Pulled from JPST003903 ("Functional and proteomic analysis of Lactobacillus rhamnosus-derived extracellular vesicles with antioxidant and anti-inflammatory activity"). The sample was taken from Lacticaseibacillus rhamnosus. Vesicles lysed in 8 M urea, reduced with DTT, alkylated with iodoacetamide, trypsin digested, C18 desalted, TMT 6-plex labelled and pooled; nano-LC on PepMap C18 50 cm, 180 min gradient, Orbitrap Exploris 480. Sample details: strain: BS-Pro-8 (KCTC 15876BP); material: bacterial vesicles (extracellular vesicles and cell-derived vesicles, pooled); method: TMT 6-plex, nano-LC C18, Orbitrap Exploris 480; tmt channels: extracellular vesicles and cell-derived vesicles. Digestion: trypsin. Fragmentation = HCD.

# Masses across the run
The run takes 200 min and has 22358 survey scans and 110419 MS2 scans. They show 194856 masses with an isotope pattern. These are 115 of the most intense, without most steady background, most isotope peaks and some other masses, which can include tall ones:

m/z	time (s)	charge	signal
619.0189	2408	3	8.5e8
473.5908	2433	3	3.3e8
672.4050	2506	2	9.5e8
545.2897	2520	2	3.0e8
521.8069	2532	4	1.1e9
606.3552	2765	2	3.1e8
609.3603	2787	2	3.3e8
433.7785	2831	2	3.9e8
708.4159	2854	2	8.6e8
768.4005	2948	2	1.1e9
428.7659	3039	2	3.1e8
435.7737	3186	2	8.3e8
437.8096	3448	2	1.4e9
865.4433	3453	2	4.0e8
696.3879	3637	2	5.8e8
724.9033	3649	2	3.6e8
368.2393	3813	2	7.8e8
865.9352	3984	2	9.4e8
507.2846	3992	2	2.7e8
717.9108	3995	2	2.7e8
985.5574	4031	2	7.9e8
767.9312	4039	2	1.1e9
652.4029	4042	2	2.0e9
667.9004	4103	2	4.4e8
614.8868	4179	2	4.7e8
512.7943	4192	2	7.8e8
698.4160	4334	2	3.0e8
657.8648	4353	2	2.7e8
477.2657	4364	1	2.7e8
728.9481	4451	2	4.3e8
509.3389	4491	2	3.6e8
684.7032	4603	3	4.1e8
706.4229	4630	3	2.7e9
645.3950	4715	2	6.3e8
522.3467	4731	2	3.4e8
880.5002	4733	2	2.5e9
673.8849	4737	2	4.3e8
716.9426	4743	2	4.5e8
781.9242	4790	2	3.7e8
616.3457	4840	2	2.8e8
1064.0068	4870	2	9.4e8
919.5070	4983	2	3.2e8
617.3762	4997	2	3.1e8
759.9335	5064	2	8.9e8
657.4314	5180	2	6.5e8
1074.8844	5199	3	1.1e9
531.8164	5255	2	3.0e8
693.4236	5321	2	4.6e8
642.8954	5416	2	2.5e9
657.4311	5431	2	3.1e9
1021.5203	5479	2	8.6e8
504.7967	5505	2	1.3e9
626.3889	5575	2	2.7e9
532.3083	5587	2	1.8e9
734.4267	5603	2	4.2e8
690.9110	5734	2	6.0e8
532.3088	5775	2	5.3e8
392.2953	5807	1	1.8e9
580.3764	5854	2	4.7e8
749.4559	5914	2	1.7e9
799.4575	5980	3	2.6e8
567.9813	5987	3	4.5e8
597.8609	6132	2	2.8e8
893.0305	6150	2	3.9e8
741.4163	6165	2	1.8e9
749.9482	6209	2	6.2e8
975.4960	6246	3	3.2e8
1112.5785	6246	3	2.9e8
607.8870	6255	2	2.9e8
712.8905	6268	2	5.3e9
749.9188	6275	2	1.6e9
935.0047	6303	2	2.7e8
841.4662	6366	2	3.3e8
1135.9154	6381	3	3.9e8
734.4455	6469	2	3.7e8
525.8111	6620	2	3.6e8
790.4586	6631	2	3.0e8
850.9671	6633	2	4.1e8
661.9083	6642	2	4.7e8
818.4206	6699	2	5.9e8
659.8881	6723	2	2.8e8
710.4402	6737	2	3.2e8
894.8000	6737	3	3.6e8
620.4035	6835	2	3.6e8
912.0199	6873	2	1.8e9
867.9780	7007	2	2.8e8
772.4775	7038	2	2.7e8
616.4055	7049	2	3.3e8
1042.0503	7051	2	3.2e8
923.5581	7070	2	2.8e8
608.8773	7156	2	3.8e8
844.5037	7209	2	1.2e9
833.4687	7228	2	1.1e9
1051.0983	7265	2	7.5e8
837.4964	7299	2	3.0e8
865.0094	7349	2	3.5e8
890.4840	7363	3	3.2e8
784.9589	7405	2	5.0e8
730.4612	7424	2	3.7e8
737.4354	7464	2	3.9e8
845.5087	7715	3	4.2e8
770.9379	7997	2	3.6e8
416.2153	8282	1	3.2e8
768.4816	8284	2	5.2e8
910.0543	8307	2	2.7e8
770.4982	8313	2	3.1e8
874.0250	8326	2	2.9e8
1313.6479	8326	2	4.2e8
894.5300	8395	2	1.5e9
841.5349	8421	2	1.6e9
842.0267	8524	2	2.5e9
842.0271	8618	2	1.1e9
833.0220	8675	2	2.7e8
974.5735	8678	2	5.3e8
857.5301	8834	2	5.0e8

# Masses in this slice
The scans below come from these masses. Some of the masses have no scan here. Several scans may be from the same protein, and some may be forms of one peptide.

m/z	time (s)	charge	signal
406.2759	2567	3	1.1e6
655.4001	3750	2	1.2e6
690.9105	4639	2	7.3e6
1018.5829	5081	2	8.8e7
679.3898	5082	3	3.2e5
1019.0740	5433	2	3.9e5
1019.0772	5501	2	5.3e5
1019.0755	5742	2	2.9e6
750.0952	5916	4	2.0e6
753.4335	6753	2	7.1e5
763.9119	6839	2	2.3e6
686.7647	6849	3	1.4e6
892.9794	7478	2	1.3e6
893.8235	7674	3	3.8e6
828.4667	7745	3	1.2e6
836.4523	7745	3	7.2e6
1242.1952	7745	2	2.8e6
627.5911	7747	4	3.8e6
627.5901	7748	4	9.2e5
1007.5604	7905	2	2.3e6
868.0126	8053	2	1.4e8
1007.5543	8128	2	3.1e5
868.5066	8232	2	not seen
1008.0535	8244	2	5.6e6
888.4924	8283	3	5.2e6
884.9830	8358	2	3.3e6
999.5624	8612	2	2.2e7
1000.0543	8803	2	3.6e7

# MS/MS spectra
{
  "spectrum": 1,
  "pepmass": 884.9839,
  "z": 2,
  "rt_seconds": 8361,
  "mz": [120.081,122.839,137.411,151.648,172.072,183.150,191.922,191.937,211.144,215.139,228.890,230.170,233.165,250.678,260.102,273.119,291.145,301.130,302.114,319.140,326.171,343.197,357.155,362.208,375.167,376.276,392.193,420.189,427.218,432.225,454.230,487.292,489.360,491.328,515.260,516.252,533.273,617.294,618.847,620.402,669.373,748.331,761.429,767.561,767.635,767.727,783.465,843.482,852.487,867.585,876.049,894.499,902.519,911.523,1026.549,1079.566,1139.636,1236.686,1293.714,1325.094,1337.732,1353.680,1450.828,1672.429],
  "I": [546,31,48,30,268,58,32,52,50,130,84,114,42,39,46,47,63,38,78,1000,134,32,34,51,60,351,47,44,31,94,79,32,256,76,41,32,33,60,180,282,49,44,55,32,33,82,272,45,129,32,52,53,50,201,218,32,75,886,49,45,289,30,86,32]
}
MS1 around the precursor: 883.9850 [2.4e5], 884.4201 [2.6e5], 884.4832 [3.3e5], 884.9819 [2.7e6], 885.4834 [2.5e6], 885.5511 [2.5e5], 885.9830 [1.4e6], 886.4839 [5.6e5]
Proposed sequence: NGFITPLDQYMLK(tmt) [99%]
From: ABC transporter substrate-binding protein (CYJ91_04450, A0A0E3CQZ4)
Assigned peaks:
376.28	y1
489.36	y2
620.40	y3
783.47	y4
911.52	y5
1026.55	y6
1139.64	y7
1236.69	y8
618.85	y8^2
1337.73	y9
669.37	y9^2
1450.83	y10
172.07	b2
319.14	b3
432.23	b4
533.27	b5
894.50	y5-NH3
301.13	b3-H2O
302.11	b3-NH3
515.26	b5-H2O
291.15	a3
183.15	PL-CO internal
211.14	PL internal
215.14	IT internal
326.17	PLD internal
362.21	FIT internal
427.22	TPLD internal
454.23	PLDQ internal
617.29	PLDQY internal
748.33	PLDQYM internal
120.08	imm F
230.17	whole tag

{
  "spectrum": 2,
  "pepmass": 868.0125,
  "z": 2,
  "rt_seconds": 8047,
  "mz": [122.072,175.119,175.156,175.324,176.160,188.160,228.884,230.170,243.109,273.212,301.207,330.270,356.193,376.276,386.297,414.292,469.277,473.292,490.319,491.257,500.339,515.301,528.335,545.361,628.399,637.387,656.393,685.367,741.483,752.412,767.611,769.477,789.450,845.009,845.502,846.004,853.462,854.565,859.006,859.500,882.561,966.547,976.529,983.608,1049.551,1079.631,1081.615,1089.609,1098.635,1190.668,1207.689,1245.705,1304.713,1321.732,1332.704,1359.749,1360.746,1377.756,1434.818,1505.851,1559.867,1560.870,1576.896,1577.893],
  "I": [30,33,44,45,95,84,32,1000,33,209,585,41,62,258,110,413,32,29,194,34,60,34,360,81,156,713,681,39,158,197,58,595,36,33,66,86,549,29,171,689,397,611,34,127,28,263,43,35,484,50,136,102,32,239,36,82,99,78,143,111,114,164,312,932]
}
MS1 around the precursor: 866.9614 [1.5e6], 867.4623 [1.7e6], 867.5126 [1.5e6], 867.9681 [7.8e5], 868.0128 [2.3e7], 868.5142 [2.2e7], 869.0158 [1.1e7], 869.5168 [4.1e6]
Proposed sequence: (tmt)-ALNQIITDFNK(tmt) [99%]
From: ABC transporter substrate-binding protein (CYJ91_04450, A0A0E3CQZ4)
Assigned peaks:
376.28	y1
490.32	y2
637.39	y3
752.41	y4
853.46	y5
966.55	y6
1079.63	y7
1207.69	y8
1321.73	y9
1434.82	y10
301.21	b1
414.29	b2
528.34	b3
656.39	b4
769.48	b5
882.56	b6
983.61	b7
1098.64	b8
1245.71	b9
1359.75	b10
473.29	y2-NH3
1190.67	y8-NH3
1304.71	y9-NH3
1081.62	b8-NH3
273.21	a1
386.30	a2
500.34	a3
628.40	a4
741.48	a5
854.57	a6
859.01	parent-H2O^2
859.50	parent-NH3^2
243.11	NQ internal
356.19	LNQ internal
469.28	LNQI internal
230.17	whole tag
1360.75	b10 isotope

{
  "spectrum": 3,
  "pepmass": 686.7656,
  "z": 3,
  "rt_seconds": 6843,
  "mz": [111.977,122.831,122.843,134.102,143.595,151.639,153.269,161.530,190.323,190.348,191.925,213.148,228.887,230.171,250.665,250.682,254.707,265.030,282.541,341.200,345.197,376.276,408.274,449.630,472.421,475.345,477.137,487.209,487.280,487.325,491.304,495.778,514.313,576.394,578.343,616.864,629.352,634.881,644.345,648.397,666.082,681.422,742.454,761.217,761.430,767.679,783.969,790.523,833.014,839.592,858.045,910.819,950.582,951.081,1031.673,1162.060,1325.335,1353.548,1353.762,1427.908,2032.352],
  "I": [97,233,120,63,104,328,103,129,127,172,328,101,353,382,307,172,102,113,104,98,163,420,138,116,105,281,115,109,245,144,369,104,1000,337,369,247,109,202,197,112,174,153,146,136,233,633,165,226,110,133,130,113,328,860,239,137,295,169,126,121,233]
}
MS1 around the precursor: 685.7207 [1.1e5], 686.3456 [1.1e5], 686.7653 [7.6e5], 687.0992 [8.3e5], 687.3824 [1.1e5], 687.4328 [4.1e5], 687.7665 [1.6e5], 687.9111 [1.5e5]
Proposed sequence: (tmt)-DLK(tmt)PDQLTLTVK(tmt) [99%]
From: Ribosome maturation factor RimP (rimP, A0AAC9LW87)
Assigned peaks:
376.28	y1
475.35	y2
576.39	y3
790.52	y5
1031.67	y7
345.20	b1
408.27	b3^2
514.31	b5^2
578.34	b6^2
634.88	b7^2
783.97	b10-NH3^2
230.17	whole tag

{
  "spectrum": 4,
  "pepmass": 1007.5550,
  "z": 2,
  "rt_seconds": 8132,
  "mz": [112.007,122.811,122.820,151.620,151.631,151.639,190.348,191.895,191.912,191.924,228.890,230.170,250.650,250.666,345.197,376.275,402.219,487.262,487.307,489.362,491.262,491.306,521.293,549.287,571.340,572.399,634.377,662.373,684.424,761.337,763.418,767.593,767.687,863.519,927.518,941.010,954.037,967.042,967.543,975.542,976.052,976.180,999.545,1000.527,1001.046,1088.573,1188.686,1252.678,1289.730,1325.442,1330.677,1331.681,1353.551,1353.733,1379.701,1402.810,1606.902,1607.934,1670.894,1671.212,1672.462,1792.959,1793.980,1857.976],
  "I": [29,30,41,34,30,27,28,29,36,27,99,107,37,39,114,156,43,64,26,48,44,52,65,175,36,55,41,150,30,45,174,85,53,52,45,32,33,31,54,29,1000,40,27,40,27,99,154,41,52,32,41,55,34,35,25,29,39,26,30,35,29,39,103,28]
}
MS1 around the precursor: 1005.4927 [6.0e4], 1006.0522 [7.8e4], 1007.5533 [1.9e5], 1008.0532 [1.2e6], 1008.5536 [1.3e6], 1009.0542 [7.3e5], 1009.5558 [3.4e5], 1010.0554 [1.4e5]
Proposed sequence: (tmt)-NGFITPLDQYM(ox)LK(tmt) [90%]
From: ABC transporter substrate-binding protein (CYJ91_04450, A0A0E3CQZ4)
Assigned peaks:
376.28	y1
489.36	y2
927.52	y5
1252.68	y8
1353.73	y9
1670.89	y12
572.40	y3-CH4SO
863.52	y5-CH4SO
1188.69	y8-CH4SO
1289.73	y9-CH4SO
1402.81	y10-CH4SO
1606.90	y12-CH4SO
230.17	whole tag

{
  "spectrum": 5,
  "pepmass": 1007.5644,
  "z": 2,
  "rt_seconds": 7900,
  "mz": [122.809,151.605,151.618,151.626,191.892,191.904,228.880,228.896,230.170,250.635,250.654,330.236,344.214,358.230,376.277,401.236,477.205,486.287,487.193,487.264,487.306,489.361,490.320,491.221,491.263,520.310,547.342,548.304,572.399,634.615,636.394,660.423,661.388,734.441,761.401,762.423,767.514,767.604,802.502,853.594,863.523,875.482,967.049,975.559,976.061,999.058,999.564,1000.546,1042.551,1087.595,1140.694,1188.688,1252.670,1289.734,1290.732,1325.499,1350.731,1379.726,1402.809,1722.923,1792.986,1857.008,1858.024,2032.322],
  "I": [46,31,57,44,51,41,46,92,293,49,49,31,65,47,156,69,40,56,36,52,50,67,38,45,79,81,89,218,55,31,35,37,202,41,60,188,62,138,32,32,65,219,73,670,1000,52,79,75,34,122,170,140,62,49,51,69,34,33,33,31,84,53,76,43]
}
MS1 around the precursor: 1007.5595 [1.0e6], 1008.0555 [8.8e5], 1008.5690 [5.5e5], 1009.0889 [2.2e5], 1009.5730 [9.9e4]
Proposed sequence: (tmt)-NGFITPLDQYM(ox)LK(tmt) [99%]
From: ABC transporter substrate-binding protein (CYJ91_04450, A0A0E3CQZ4)
Assigned peaks:
376.28	y1
489.36	y2
636.39	y3
1042.55	y6
344.21	b1
401.24	b2
548.30	b3
661.39	b4
1087.60	b8
572.40	y3-CH4SO
863.52	y5-CH4SO
1188.69	y8-CH4SO
1289.73	y9-CH4SO
1402.81	y10-CH4SO
520.31	a3
975.56	parent-CH4SO^2
230.17	whole tag
976.06	parent-CH4SO^2 isotope
1290.73	y9-CH4SO isotope

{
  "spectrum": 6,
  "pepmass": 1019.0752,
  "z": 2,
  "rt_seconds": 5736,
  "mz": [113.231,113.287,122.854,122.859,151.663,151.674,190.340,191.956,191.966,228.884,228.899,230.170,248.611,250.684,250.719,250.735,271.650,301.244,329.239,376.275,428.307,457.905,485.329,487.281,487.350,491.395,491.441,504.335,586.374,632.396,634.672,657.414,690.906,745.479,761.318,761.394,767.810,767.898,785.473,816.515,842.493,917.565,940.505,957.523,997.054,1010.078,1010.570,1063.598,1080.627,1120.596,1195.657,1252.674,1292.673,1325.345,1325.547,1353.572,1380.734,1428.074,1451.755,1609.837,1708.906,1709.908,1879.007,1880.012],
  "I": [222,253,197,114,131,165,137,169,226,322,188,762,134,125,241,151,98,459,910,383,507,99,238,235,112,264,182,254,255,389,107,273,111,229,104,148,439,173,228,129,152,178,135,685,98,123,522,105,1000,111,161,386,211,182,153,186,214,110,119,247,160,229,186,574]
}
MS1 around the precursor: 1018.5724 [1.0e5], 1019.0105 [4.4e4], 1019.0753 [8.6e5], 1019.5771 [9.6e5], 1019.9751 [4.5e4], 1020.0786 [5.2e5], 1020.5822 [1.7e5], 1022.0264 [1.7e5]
Proposed sequence: (tmt)-VVGTAQGN(deam)YTALQQK(tmt) [99%]
From: ABC transporter substrate-binding protein (CYJ91_04450, A0A0E3CQZ4)
Assigned peaks:
376.28	y1
504.34	y2
632.40	y3
745.48	y4
816.52	y5
917.57	y6
1080.63	y7
1195.66	y8
1252.67	y9
1380.73	y10
1609.84	y13
1708.91	y14
329.24	b1
428.31	b2
485.33	b3
586.37	b4
657.41	b5
785.47	b6
842.49	b7
957.52	b8
1292.67	b11
1063.60	y7-NH3
301.24	a1
1010.08	parent-H2O^2
1010.57	parent-NH3^2
230.17	whole tag
1709.91	y14 isotope

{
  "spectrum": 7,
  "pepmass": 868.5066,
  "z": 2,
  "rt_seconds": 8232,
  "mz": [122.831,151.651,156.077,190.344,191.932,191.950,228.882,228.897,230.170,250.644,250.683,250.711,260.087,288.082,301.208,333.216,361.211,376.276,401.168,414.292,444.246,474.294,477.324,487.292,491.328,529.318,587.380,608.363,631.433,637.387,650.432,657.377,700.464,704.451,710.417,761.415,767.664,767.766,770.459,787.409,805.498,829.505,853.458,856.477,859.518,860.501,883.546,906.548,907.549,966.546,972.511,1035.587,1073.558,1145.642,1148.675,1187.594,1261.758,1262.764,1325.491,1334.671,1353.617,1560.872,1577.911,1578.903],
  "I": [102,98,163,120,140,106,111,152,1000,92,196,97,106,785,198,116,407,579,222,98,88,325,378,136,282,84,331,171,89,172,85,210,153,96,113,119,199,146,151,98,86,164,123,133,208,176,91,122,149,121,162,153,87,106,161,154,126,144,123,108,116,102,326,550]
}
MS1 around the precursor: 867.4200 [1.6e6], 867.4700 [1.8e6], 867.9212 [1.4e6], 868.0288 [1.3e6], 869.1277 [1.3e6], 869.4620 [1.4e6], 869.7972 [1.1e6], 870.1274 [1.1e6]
Relative to scan 2, the neutral mass is about 0.99 Da heavier. The peaks in common include scan 2's b1, b2, y1, y3, y5 and y6. Moved by the same mass: that scan's b3 to 529.32, b4 to 657.38, b5 to 770.46, b6 to 883.55.
Proposed sequence: (tmt)-ALN(deam)QIITDFNK(tmt) [98%]
From: ABC transporter substrate-binding protein (CYJ91_04450, A0A0E3CQZ4)
Assigned peaks:
376.28	y1
637.39	y3
853.46	y5
966.55	y6
301.21	b1
414.29	b2
529.32	b3
657.38	b4
770.46	b5
883.55	b6
230.17	whole tag

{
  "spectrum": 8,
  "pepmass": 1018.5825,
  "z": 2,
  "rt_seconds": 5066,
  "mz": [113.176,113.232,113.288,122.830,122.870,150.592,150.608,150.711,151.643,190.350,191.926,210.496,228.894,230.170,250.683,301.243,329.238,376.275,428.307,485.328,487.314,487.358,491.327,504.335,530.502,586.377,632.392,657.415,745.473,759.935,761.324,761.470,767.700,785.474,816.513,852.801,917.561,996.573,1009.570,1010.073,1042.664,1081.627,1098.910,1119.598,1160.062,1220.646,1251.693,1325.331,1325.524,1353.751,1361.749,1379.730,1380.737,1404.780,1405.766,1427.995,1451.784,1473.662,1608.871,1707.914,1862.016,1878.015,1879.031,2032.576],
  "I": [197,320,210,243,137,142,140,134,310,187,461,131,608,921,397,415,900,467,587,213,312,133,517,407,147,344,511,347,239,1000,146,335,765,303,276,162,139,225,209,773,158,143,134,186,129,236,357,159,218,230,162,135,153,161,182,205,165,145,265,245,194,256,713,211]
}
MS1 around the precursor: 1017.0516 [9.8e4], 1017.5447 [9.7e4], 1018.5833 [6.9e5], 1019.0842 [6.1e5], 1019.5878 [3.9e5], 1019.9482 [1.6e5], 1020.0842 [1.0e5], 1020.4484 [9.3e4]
Relative to scan 6, the neutral mass is about 0.99 Da lighter. The peaks in common include that scan's b5, b6, y1, y2, y3, y4, y5 and y6. Shifted by that mass: scan 6's y9 to 1251.69, y14 to 1707.91.
Proposed sequence: (tmt)-VVGTAQGNYTALQQK(tmt) [99%]
From: ABC transporter substrate-binding protein (CYJ91_04450, A0A0E3CQZ4)
Assigned peaks:
376.28	y1
504.34	y2
632.39	y3
745.47	y4
816.51	y5
917.56	y6
1251.69	y9
1707.91	y14
329.24	b1
428.31	b2
485.33	b3
586.38	b4
657.42	b5
785.47	b6
1119.60	b9
1220.65	b10
1404.78	b12
301.24	a1
1009.57	parent-H2O^2
1010.07	parent-NH3^2
230.17	whole tag

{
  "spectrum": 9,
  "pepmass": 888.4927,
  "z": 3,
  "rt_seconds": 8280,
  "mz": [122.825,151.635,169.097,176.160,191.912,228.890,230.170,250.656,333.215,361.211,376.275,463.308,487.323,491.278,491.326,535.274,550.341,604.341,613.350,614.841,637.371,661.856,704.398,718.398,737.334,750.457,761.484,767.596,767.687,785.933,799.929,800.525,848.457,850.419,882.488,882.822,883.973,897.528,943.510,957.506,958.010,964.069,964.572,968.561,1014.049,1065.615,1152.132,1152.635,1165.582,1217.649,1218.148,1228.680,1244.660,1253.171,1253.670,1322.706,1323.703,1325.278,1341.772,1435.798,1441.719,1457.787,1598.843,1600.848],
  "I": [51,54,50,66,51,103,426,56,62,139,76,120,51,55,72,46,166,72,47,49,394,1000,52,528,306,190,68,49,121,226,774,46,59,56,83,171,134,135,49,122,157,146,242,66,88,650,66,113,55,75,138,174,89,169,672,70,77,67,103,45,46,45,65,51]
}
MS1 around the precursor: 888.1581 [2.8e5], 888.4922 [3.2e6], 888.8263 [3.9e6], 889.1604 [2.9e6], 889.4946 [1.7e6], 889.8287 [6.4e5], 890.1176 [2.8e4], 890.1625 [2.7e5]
Proposed sequence: (tmt)-MSSSDLK(tmt)DIYPAFLSSSK(tmt) [99%]
From: ABC transporter substrate-binding protein (CYJ91_04450, A0A0E3CQZ4)
Assigned peaks:
376.28	y1
463.31	y2
550.34	y3
637.37	y4
750.46	y5
897.53	y6
968.56	y7
1065.62	y8
1228.68	y9
614.84	y9^2
1341.77	y10
964.07	y13^2
1152.13	y17^2
361.21	b1
535.27	b3
737.33	b5
850.42	b6
604.34	b7^2
1322.71	b8
661.86	b8^2
1435.80	b9
718.40	b9^2
1598.84	b10
799.93	b10^2
848.46	b11^2
883.97	b12^2
957.51	b13^2
1014.05	b14^2
333.22	a1
882.49	parent-H2O^3
882.82	parent-NH3^3
169.10	PA internal
230.17	whole tag
958.01	b13^2 isotope
964.57	y13^2 isotope
1152.64	y17^2 isotope
1323.70	b8 isotope

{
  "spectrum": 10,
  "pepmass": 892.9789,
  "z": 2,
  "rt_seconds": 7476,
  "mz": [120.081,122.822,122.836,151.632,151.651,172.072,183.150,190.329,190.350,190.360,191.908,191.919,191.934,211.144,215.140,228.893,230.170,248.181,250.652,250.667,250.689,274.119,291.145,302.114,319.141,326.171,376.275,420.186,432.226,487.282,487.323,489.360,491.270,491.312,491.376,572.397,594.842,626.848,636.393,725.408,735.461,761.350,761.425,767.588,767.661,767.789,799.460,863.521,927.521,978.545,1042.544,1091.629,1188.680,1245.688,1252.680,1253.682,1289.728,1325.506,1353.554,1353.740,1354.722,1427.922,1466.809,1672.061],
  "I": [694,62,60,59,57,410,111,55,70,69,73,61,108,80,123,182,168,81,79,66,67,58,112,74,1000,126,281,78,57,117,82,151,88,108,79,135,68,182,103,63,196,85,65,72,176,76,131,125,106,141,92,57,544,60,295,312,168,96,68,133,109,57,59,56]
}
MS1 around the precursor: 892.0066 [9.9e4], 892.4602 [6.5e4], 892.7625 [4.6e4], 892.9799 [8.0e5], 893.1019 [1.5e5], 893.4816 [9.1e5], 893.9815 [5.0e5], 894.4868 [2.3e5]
Against scan 4, the neutral mass is about 229.15 Da lighter. The peaks in common include scan 4's y1, y2, y5, y8 and y9.
Proposed sequence: NGFITPLDQYM(ox)LK(tmt) [99%]
From: ABC transporter substrate-binding protein (CYJ91_04450, A0A0E3CQZ4)
Assigned peaks:
376.28	y1
489.36	y2
636.39	y3
799.46	y4
927.52	y5
1042.54	y6
1252.68	y8
626.85	y8^2
1353.74	y9
1466.81	y10
172.07	b2
319.14	b3
432.23	b4
572.40	y3-CH4SO
735.46	y4-CH4SO
863.52	y5-CH4SO
978.55	y6-CH4SO
1091.63	y7-CH4SO
1188.68	y8-CH4SO
594.84	y8-CH4SO^2
1289.73	y9-CH4SO
302.11	b3-NH3
725.41	b7-H2O
291.15	a3
183.15	PL-CO internal
211.14	PL internal
215.14	IT internal
326.17	PLD internal
120.08	imm F
230.17	whole tag
1253.68	y8 isotope

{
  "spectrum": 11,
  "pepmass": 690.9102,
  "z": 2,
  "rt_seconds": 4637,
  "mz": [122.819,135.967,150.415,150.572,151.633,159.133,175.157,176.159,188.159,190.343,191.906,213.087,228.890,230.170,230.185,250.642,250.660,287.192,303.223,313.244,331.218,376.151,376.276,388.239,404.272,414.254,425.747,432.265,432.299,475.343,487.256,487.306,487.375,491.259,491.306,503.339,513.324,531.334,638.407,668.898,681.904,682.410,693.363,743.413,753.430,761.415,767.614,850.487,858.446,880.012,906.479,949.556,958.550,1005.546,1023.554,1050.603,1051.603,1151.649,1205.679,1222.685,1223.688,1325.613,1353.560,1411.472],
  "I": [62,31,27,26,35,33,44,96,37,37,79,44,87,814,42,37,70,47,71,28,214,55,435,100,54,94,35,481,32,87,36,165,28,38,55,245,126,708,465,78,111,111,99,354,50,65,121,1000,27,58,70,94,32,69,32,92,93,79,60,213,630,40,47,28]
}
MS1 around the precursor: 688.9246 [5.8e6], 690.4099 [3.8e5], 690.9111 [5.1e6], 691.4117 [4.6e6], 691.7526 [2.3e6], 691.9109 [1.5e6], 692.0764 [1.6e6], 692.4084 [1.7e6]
Proposed sequence: (tmt)-TTVPDYVK(tmt) [99%]
From: ABC transporter substrate-binding protein (CYJ91_04450, A0A0E3CQZ4)
Assigned peaks:
376.28	y1
475.34	y2
638.41	y3
753.43	y4
850.49	y5
425.75	y5^2
949.56	y6
1050.60	y7
331.22	b1
432.27	b2
531.33	b3
743.41	b5
906.48	b6
1005.55	b7
414.25	b2-H2O
513.32	b3-H2O
303.22	a1
404.27	a2
503.34	a3
681.90	parent-H2O^2
213.09	PD internal
376.15	PDY internal
230.17	whole tag
682.41	parent-H2O^2 isotope
1051.60	y7 isotope

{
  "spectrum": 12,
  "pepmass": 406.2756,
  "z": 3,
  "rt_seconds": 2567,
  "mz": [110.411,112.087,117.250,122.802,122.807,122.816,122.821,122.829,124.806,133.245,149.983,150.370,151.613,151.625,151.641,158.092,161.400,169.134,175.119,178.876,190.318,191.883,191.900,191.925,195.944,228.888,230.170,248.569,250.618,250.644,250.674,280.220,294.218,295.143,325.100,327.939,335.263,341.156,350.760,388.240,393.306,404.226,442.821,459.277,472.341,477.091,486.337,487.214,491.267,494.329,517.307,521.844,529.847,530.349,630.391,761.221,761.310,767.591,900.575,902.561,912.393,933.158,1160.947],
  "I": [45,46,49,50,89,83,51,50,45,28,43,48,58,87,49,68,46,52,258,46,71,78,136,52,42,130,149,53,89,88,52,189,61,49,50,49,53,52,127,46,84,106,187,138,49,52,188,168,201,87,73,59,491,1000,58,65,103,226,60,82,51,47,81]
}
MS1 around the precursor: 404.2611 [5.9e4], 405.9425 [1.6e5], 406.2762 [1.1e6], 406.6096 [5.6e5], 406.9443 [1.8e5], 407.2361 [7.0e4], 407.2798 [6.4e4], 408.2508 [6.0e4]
Proposed sequence: (tmt)-K(tmt)LIASAR [99%]
From: Ribosome maturation factor RimP (rimP, A0AAC9LW87)
Assigned peaks:
175.12	y1
404.23	y4
517.31	y5
630.39	y6
294.22	b1^2
350.76	b2^2
442.82	b4^2
486.34	b5^2
158.09	y1-NH3
250.64	y5-NH3^2
112.09	imm R-NH3
230.17	whole tag

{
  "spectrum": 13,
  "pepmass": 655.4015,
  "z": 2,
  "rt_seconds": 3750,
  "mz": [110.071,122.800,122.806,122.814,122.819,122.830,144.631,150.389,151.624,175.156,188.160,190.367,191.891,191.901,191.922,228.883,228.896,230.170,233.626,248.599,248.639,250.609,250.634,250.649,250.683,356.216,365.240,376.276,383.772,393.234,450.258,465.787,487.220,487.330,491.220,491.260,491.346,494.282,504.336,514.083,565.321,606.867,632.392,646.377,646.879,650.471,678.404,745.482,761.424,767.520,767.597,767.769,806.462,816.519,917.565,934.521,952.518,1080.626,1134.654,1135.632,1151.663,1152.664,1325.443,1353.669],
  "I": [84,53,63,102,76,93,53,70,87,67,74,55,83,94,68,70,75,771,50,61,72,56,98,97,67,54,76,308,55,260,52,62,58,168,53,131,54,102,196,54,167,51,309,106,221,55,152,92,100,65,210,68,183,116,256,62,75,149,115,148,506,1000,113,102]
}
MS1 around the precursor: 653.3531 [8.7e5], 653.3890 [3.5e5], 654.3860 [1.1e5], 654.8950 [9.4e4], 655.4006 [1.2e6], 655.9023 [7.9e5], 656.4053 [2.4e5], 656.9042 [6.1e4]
Compared with scan 8, the neutral mass is about 726.36 Da lighter. Shared peaks include that scan's y1, y2, y3, y4, y5 and y6. Shifted by that mass: scan 8's b9 to 393.23 (b1 here), b10 to 494.28 (b2 here), b12 to 678.40 (b4 here).
Proposed sequence: (tmt)-YTALQQK(tmt) [99%]
From: ABC transporter substrate-binding protein (CYJ91_04450, A0A0E3CQZ4)
Assigned peaks:
376.28	y1
504.34	y2
632.39	y3
745.48	y4
816.52	y5
917.57	y6
393.23	b1
494.28	b2
565.32	b3
678.40	b4
806.46	b5
934.52	b6
365.24	a1
230.17	whole tag

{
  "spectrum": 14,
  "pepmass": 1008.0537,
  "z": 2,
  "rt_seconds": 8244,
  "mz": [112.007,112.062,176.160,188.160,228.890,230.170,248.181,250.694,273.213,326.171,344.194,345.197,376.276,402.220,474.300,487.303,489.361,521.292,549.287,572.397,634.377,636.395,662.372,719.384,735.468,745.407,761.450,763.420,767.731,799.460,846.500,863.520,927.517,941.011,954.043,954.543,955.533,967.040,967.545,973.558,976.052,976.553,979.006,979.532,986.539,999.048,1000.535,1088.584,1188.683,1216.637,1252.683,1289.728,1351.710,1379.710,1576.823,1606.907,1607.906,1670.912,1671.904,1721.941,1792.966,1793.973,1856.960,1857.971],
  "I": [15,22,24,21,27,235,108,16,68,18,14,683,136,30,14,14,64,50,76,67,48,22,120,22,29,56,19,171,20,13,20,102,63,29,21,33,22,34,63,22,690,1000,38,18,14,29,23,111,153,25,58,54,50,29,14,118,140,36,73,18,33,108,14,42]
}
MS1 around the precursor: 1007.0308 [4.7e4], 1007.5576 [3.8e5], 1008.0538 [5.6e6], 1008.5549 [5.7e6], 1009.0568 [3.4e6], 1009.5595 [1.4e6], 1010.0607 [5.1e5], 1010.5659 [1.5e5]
Compared with scan 5, the neutral mass is about 0.98 Da heavier. Recurring here: that scan's y1, y2 and y3. Shifted by that mass: that scan's b1 to 345.20, b2 to 402.22, b3 to 549.29, b4 to 662.37, b8 to 1088.58.
Proposed sequence: (tmt)-N(deam)GFITPLDQYM(ox)LK(tmt) [99%]
From: ABC transporter substrate-binding protein (CYJ91_04450, A0A0E3CQZ4)
Assigned peaks:
376.28	y1
489.36	y2
636.40	y3
799.46	y4
927.52	y5
1252.68	y8
1670.91	y12
345.20	b1
402.22	b2
549.29	b3
662.37	b4
763.42	b5
973.56	b7
1088.58	b8
1216.64	b9
1379.71	b10
572.40	y3-CH4SO
863.52	y5-CH4SO
1188.68	y8-CH4SO
1289.73	y9-CH4SO
1606.91	y12-CH4SO
745.41	b5-H2O
521.29	a3
634.38	a4
1351.71	a10
976.05	parent-CH4SO^2
999.05	parent-H2O^2
326.17	PLD internal
230.17	whole tag
976.55	parent-CH4SO^2 isotope
1607.91	y12-CH4SO isotope

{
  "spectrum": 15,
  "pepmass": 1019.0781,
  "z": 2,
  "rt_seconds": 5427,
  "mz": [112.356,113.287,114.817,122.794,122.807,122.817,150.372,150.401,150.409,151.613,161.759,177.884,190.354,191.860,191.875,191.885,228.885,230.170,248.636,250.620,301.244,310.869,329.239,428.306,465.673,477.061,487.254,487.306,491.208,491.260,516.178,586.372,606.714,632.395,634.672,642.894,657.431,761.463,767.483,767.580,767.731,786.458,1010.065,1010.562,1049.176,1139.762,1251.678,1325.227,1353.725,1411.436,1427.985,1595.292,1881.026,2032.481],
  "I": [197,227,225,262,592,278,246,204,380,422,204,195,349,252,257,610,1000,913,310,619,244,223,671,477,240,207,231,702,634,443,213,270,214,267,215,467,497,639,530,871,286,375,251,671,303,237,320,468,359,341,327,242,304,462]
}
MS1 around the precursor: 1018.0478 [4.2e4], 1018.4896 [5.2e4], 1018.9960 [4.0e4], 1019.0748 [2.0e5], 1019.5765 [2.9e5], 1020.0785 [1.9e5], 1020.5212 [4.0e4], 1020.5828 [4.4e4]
The same precursor as scan 6, but 5 min earlier. A modification may sit on another residue here, which would move the fragments between the two sites. Recurring here: that scan's b1, b2, b4 and y3.
Proposed sequence: (tmt)-VVGTAQ(deam)GNYTALQQK(tmt) [55%]
From: ABC transporter substrate-binding protein (CYJ91_04450, A0A0E3CQZ4), if the peptide is right
Assigned peaks:
632.40	y3
1251.68	y9
329.24	b1
428.31	b2
586.37	b4
786.46	b6
487.31	y2-NH3
301.24	a1
1010.07	parent-H2O^2
1010.56	parent-NH3^2
230.17	whole tag

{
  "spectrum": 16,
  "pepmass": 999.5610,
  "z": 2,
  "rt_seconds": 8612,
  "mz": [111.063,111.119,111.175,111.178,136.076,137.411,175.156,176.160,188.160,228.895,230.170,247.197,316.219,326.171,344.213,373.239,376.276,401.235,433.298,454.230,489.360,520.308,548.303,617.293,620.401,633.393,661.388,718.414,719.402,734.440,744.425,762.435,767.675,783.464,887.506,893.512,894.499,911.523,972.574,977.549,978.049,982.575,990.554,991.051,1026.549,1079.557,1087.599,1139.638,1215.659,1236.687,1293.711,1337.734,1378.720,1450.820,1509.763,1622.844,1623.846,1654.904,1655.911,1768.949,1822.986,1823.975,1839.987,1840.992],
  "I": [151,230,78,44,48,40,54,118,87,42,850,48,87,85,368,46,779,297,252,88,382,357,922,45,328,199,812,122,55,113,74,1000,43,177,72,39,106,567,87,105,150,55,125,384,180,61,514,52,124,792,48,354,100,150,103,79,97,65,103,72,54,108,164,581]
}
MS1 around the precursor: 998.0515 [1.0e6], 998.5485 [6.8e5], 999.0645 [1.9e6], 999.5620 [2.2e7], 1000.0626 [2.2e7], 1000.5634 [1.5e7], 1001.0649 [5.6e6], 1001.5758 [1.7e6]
Relative to scan 1, this peptide measures about 229.15 Da heavier. Shared peaks include scan 1's y3, y4, y5, y6, y7, y8, y9 and y10. Moved by the same mass: that scan's b2 to 401.24, b3 to 548.30, b4 to 661.39, b5 to 762.44.
Proposed sequence: (tmt)-NGFITPLDQYMLK(tmt) [99%]
From: ABC transporter substrate-binding protein (CYJ91_04450, A0A0E3CQZ4)
Assigned peaks:
376.28	y1
489.36	y2
620.40	y3
783.46	y4
911.52	y5
1026.55	y6
1139.64	y7
1236.69	y8
1337.73	y9
1450.82	y10
1654.90	y12
344.21	b1
401.24	b2
548.30	b3
661.39	b4
762.44	b5
972.57	b7
1087.60	b8
1215.66	b9
1378.72	b10
1509.76	b11
1622.84	b12
894.50	y5-NH3
744.43	b5-H2O
316.22	a1
373.24	a2
520.31	a3
633.39	a4
734.44	a5
990.55	parent-H2O^2
991.05	parent-NH3^2
326.17	PLD internal
454.23	PLDQ internal
617.29	PLDQY internal
136.08	imm Y
230.17	whole tag
1623.85	b12 isotope
1655.91	y12 isotope

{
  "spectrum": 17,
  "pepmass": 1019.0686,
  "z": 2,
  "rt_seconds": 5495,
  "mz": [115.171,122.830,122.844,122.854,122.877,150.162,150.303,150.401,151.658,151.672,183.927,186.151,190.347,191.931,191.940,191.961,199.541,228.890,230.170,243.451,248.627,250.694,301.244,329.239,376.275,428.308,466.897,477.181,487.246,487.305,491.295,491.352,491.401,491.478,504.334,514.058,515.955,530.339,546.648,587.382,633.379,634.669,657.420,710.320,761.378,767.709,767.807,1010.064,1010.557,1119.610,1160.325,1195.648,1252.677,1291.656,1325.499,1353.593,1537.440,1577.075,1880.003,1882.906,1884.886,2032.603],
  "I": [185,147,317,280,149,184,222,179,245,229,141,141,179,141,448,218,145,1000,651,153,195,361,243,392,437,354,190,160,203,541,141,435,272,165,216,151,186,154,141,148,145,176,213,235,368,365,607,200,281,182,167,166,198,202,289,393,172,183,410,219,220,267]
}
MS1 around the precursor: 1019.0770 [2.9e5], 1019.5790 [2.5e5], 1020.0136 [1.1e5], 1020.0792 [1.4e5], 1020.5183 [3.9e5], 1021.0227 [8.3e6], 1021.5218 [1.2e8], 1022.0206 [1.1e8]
The same precursor as scan 6, but 4 min earlier. A modification may sit on another residue here, which would move the fragments between the two sites. Recurring here: scan 6's b1, b2, b5, y1, y2, y8 and y9.
Proposed sequence: (tmt)-VVGTAQGNYTALQ(deam)QK(tmt) [98%]
From: ABC transporter substrate-binding protein (CYJ91_04450, A0A0E3CQZ4)
Assigned peaks:
376.28	y1
504.33	y2
633.38	y3
1195.65	y8
1252.68	y9
329.24	b1
428.31	b2
657.42	b5
1119.61	b9
487.31	y2-NH3
301.24	a1
1010.06	parent-H2O^2
1010.56	parent-NH3^2
230.17	whole tag

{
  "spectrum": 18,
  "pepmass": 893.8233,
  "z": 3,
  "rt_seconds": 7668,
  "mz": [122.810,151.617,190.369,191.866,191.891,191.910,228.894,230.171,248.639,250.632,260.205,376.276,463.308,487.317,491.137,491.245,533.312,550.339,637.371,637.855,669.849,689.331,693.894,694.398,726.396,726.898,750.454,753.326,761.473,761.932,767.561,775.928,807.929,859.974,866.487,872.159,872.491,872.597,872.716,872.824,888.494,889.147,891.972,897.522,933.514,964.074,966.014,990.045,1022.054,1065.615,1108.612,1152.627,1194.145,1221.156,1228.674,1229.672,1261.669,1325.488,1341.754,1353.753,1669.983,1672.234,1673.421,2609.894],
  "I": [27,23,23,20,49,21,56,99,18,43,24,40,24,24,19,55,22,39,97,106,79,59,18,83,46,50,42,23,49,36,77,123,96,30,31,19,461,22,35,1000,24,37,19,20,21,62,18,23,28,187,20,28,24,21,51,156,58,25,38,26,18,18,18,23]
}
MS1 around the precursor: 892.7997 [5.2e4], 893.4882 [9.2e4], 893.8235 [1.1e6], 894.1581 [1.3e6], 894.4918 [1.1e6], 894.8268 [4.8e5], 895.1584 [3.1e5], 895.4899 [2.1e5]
Compared with scan 9, the neutral mass is about 15.99 Da heavier. Recurring here: scan 9's y3, y4, y5, y6, y8, y9, y10 and y13^2. Moved by the same mass, divided by the ion's charge: scan 9's b5 to 753.33, b8^2 to 669.85, b9^2 to 726.40, b10^2 to 807.93, b12^2 to 891.97.
Proposed sequence: (tmt)-M(ox)SSSDLK(tmt)DIYPAFLSSSK(tmt) [99%]
From: ABC transporter substrate-binding protein (CYJ91_04450, A0A0E3CQZ4)
Assigned peaks:
376.28	y1
463.31	y2
550.34	y3
637.37	y4
750.45	y5
897.52	y6
1065.62	y8
533.31	y8^2
1228.67	y9
1341.75	y10
964.07	y13^2
1108.61	y16^2
753.33	b5
669.85	b8^2
726.40	b9^2
807.93	b10^2
891.97	b12^2
1022.05	b14^2
689.33	b5-CH4SO
872.49	parent-CH4SO^3
230.17	whole tag
726.90	b9^2 isotope
872.82	parent-CH4SO^3 isotope

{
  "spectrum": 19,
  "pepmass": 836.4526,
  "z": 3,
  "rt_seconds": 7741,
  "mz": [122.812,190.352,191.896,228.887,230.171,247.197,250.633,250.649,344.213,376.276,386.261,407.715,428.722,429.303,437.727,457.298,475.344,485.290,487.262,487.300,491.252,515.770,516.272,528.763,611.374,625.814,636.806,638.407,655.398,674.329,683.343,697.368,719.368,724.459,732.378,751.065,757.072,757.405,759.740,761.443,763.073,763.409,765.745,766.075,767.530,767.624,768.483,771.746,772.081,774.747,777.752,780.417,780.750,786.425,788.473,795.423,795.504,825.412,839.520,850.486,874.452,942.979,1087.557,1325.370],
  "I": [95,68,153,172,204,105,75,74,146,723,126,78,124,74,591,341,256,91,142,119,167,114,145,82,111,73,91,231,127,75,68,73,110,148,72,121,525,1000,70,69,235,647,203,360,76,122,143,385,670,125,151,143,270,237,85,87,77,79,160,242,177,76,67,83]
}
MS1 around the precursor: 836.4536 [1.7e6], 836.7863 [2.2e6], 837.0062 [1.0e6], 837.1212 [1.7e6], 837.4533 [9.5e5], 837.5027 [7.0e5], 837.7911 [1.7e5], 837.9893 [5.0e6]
Against scan 11, this peptide measures about 1126.53 Da heavier. The peaks in common include that scan's y1, y2 and y3.
Proposed sequence: (tmt)-NLPTIAQTTYTTVPDYVK(tmt) plus an aluminium ion in place of three protons (+23.958 Da), site not determined [90%]
From: ABC transporter substrate-binding protein (CYJ91_04450, A0A0E3CQZ4)
Assigned peaks:
376.28	y1
475.34	y2
638.41	y3
874.45	y5
437.73	y5^2
487.26	y6^2
344.21	b1
457.30	b2
655.40	b4
768.48	b5
839.52	b6
428.72	y5-H2O^2
429.30	a2
230.17	whole tag

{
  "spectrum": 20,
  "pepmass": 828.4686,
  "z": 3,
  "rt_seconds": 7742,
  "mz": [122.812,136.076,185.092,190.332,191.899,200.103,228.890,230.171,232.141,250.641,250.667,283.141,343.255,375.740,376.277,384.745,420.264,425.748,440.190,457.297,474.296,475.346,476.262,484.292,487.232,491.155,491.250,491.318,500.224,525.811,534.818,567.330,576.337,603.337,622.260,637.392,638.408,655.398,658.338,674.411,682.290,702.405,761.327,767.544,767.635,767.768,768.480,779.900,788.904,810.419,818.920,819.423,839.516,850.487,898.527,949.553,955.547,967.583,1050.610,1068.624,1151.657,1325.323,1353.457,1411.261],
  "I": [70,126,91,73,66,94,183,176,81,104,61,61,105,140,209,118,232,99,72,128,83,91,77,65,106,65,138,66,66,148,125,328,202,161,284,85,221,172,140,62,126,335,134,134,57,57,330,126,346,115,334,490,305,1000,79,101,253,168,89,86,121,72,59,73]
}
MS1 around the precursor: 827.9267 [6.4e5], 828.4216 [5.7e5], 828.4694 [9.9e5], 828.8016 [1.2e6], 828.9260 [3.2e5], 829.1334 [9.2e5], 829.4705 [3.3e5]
Against scan 19, the neutral mass is about 23.95 Da lighter. Shared peaks include scan 19's b2, b4, b5, b6, y1, y2 and y3. Shifted by that mass, divided by the ion's charge: scan 19's y5 to 850.49, y5^2 to 425.75.
Proposed sequence: (tmt)-NLPTIAQTTYTTVPDYVK(tmt) [98%]
From: ABC transporter substrate-binding protein (CYJ91_04450, A0A0E3CQZ4)
Assigned peaks:
376.28	y1
475.35	y2
638.41	y3
850.49	y5
425.75	y5^2
949.55	y6
1050.61	y7
525.81	y7^2
1151.66	y8
576.34	y8^2
457.30	b2
655.40	b4
768.48	b5
839.52	b6
967.58	b7
1068.62	b8
567.33	y8-H2O^2
637.39	b4-H2O
200.10	AQ internal
136.08	imm Y
230.17	whole tag

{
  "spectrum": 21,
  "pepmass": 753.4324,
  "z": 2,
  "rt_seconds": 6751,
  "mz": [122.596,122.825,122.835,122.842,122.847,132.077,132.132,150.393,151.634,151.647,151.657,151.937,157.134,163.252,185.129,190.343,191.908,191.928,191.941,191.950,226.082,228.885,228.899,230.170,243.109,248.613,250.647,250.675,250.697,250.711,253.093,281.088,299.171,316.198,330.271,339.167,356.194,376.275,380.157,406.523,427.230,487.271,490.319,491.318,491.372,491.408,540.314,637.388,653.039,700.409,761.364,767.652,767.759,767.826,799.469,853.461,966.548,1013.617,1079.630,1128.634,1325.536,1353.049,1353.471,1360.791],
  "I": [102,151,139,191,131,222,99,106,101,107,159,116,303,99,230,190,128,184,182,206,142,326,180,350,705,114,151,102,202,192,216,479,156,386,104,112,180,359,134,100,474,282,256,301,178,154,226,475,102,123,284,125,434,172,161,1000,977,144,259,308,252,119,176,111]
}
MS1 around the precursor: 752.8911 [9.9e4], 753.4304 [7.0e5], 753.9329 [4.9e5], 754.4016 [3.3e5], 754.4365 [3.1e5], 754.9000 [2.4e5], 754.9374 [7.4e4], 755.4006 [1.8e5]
Against scan 2, the neutral mass is about 229.16 Da lighter. The peaks in common include scan 2's y1, y2, y3, y5, y6 and y7. Moved by the same mass: that scan's b2 to 185.13, b3 to 299.17, b4 to 427.23, b5 to 540.31.
Proposed sequence: ALNQIITDFNK(tmt) [99%]
From: ABC transporter substrate-binding protein (CYJ91_04450, A0A0E3CQZ4)
Assigned peaks:
376.28	y1
490.32	y2
637.39	y3
853.46	y5
966.55	y6
1079.63	y7
185.13	b2
299.17	b3
427.23	b4
540.31	b5
157.13	a2
356.19	LNQ internal
230.17	whole tag

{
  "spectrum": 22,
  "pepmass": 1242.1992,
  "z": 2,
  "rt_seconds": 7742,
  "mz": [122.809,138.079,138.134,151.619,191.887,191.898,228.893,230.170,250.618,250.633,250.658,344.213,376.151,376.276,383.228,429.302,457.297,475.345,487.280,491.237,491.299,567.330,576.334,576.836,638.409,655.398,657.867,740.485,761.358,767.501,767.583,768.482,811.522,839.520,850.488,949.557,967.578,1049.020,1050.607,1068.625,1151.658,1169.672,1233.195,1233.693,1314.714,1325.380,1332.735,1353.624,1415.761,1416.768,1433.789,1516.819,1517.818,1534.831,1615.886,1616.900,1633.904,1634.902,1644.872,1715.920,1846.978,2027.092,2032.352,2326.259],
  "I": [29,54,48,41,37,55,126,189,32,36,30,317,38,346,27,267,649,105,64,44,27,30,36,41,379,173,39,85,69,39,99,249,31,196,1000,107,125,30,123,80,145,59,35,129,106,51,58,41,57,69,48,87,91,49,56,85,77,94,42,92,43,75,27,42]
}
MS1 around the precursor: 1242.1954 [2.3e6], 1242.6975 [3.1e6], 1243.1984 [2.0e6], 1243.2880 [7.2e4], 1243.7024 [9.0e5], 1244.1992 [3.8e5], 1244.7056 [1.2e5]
The same neutral mass as scan 20, in a different charge state and at about the same time. Shared peaks include that scan's b8, y1, y2, y3, y5, y6, y7 and y8.
Proposed sequence: (tmt)-NLPTIAQTTYTTVPDYVK(tmt) [99%]
From: ABC transporter substrate-binding protein (CYJ91_04450, A0A0E3CQZ4)
Assigned peaks:
376.28	y1
475.35	y2
638.41	y3
850.49	y5
949.56	y6
1050.61	y7
1151.66	y8
1314.71	y9
657.87	y9^2
1415.76	y10
1516.82	y11
1644.87	y12
1715.92	y13
2027.09	y16
344.21	b1
457.30	b2
655.40	b4
768.48	b5
839.52	b6
967.58	b7
1068.63	b8
1169.67	b9
1332.74	b10
1433.79	b11
1534.83	b12
1633.90	b13
1416.77	b11-NH3
1517.82	b12-NH3
1615.89	b13-H2O
429.30	a2
740.49	a5
811.52	a6
1233.20	parent-H2O^2
1233.69	parent-NH3^2
376.15	PDY internal
383.23	PTIA internal
230.17	whole tag
1616.90	b13-H2O isotope
1634.90	b13 isotope

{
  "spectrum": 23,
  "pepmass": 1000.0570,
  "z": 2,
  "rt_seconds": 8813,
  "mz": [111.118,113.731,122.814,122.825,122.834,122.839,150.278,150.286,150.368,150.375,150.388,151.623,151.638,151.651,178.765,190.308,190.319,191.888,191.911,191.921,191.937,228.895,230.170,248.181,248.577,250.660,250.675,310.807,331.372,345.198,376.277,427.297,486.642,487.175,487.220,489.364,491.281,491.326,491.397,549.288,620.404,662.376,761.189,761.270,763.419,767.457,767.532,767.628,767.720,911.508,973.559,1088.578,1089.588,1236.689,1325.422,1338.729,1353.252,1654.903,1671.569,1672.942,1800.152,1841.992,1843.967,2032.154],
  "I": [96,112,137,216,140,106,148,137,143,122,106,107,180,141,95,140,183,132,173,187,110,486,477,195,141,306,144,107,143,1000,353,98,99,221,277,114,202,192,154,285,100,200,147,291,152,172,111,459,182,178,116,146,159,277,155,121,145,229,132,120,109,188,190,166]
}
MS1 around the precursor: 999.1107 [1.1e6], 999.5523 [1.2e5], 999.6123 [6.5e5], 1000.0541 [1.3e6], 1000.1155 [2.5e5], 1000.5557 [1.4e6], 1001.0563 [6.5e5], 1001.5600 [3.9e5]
Against scan 16, the neutral mass is about 0.99 Da heavier. Shared peaks include that scan's y1, y2, y3, y5, y8 and y12. Moved by the same mass: scan 16's b1 to 345.20, b3 to 549.29, b4 to 662.38, b5 to 763.42, b7 to 973.56.
Proposed sequence: (tmt)-N(deam)GFITPLDQYMLK(tmt) [99%]
From: ABC transporter substrate-binding protein (CYJ91_04450, A0A0E3CQZ4)
Assigned peaks:
376.28	y1
489.36	y2
620.40	y3
911.51	y5
1236.69	y8
1654.90	y12
345.20	b1
549.29	b3
662.38	b4
763.42	b5
973.56	b7
1088.58	b8
230.17	whole tag
1089.59	b8 isotope

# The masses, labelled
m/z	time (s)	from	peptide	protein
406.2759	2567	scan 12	(tmt)-K(tmt)LIASAR	rimP
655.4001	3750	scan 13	(tmt)-YTALQQK(tmt)	ABC transporter substrate-binding protein (A0A0E3CQZ4)
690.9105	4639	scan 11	(tmt)-TTVPDYVK(tmt)	ABC transporter substrate-binding protein (A0A0E3CQZ4)
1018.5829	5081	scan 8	(tmt)-VVGTAQGNYTALQQK(tmt)	ABC transporter substrate-binding protein (A0A0E3CQZ4)
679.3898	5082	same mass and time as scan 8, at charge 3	(tmt)-VVGTAQGNYTALQQK(tmt)	ABC transporter substrate-binding protein (A0A0E3CQZ4)
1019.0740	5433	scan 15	(tmt)-VVGTAQ(deam)GNYTALQQK(tmt) (uncertain)	ABC transporter substrate-binding protein (A0A0E3CQZ4), if the peptide is right
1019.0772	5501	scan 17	(tmt)-VVGTAQGNYTALQ(deam)QK(tmt)	ABC transporter substrate-binding protein (A0A0E3CQZ4)
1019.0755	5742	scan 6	(tmt)-VVGTAQGN(deam)YTALQQK(tmt)	ABC transporter substrate-binding protein (A0A0E3CQZ4)
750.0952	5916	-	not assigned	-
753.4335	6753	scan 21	ALNQIITDFNK(tmt)	ABC transporter substrate-binding protein (A0A0E3CQZ4)
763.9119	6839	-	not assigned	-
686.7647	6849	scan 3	(tmt)-DLK(tmt)PDQLTLTVK(tmt)	rimP
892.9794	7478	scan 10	NGFITPLDQYM(ox)LK(tmt)	ABC transporter substrate-binding protein (A0A0E3CQZ4)
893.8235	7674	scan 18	(tmt)-M(ox)SSSDLK(tmt)DIYPAFLSSSK(tmt)	ABC transporter substrate-binding protein (A0A0E3CQZ4)
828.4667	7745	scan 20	(tmt)-NLPTIAQTTYTTVPDYVK(tmt)	ABC transporter substrate-binding protein (A0A0E3CQZ4)
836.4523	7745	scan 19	(tmt)-NLPTIAQTTYTTVPDYVK(tmt) + an aluminium ion in place of three protons (+23.958 Da) (site open)	ABC transporter substrate-binding protein (A0A0E3CQZ4)
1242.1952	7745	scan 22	(tmt)-NLPTIAQTTYTTVPDYVK(tmt)	ABC transporter substrate-binding protein (A0A0E3CQZ4)
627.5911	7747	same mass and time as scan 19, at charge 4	(tmt)-NLPTIAQTTYTTVPDYVK(tmt) with an aluminium ion in place of three protons (+23.958 Da) (unlocalised)	ABC transporter substrate-binding protein (A0A0E3CQZ4)
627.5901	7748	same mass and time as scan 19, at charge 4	(tmt)-NLPTIAQTTYTTVPDYVK(tmt), carrying an aluminium ion in place of three protons (+23.958 Da) at an undetermined site	ABC transporter substrate-binding protein (A0A0E3CQZ4)
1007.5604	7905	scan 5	(tmt)-NGFITPLDQYM(ox)LK(tmt)	ABC transporter substrate-binding protein (A0A0E3CQZ4)
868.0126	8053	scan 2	(tmt)-ALNQIITDFNK(tmt)	ABC transporter substrate-binding protein (A0A0E3CQZ4)
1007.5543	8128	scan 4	(tmt)-NGFITPLDQYM(ox)LK(tmt)	ABC transporter substrate-binding protein (A0A0E3CQZ4)
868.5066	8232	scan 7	(tmt)-ALN(deam)QIITDFNK(tmt)	ABC transporter substrate-binding protein (A0A0E3CQZ4)
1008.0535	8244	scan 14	(tmt)-N(deam)GFITPLDQYM(ox)LK(tmt)	ABC transporter substrate-binding protein (A0A0E3CQZ4)
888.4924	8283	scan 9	(tmt)-MSSSDLK(tmt)DIYPAFLSSSK(tmt)	ABC transporter substrate-binding protein (A0A0E3CQZ4)
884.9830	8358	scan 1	NGFITPLDQYMLK(tmt)	ABC transporter substrate-binding protein (A0A0E3CQZ4)
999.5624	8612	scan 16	(tmt)-NGFITPLDQYMLK(tmt)	ABC transporter substrate-binding protein (A0A0E3CQZ4)
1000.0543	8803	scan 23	(tmt)-N(deam)GFITPLDQYMLK(tmt)	ABC transporter substrate-binding protein (A0A0E3CQZ4)

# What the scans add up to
- Scans 1, 2, 4, 5, 6, 7, 8, 9, 10, 11, 13, 14, 16, 17, 18, 19, 20, 21, 22 and 23: 7 peptides of ABC transporter substrate-binding protein (CYJ91_04450, A0A0E3CQZ4). These scans cover residues 60-70, 77-91, 100-130 and 135-152 of its 437 residues. Scan 15 may belong here too.
- Scans 3 and 12: 2 peptides of Ribosome maturation factor RimP (rimP, A0AAC9LW87). These scans cover residues 132-143 and 156-162 of its 167 residues.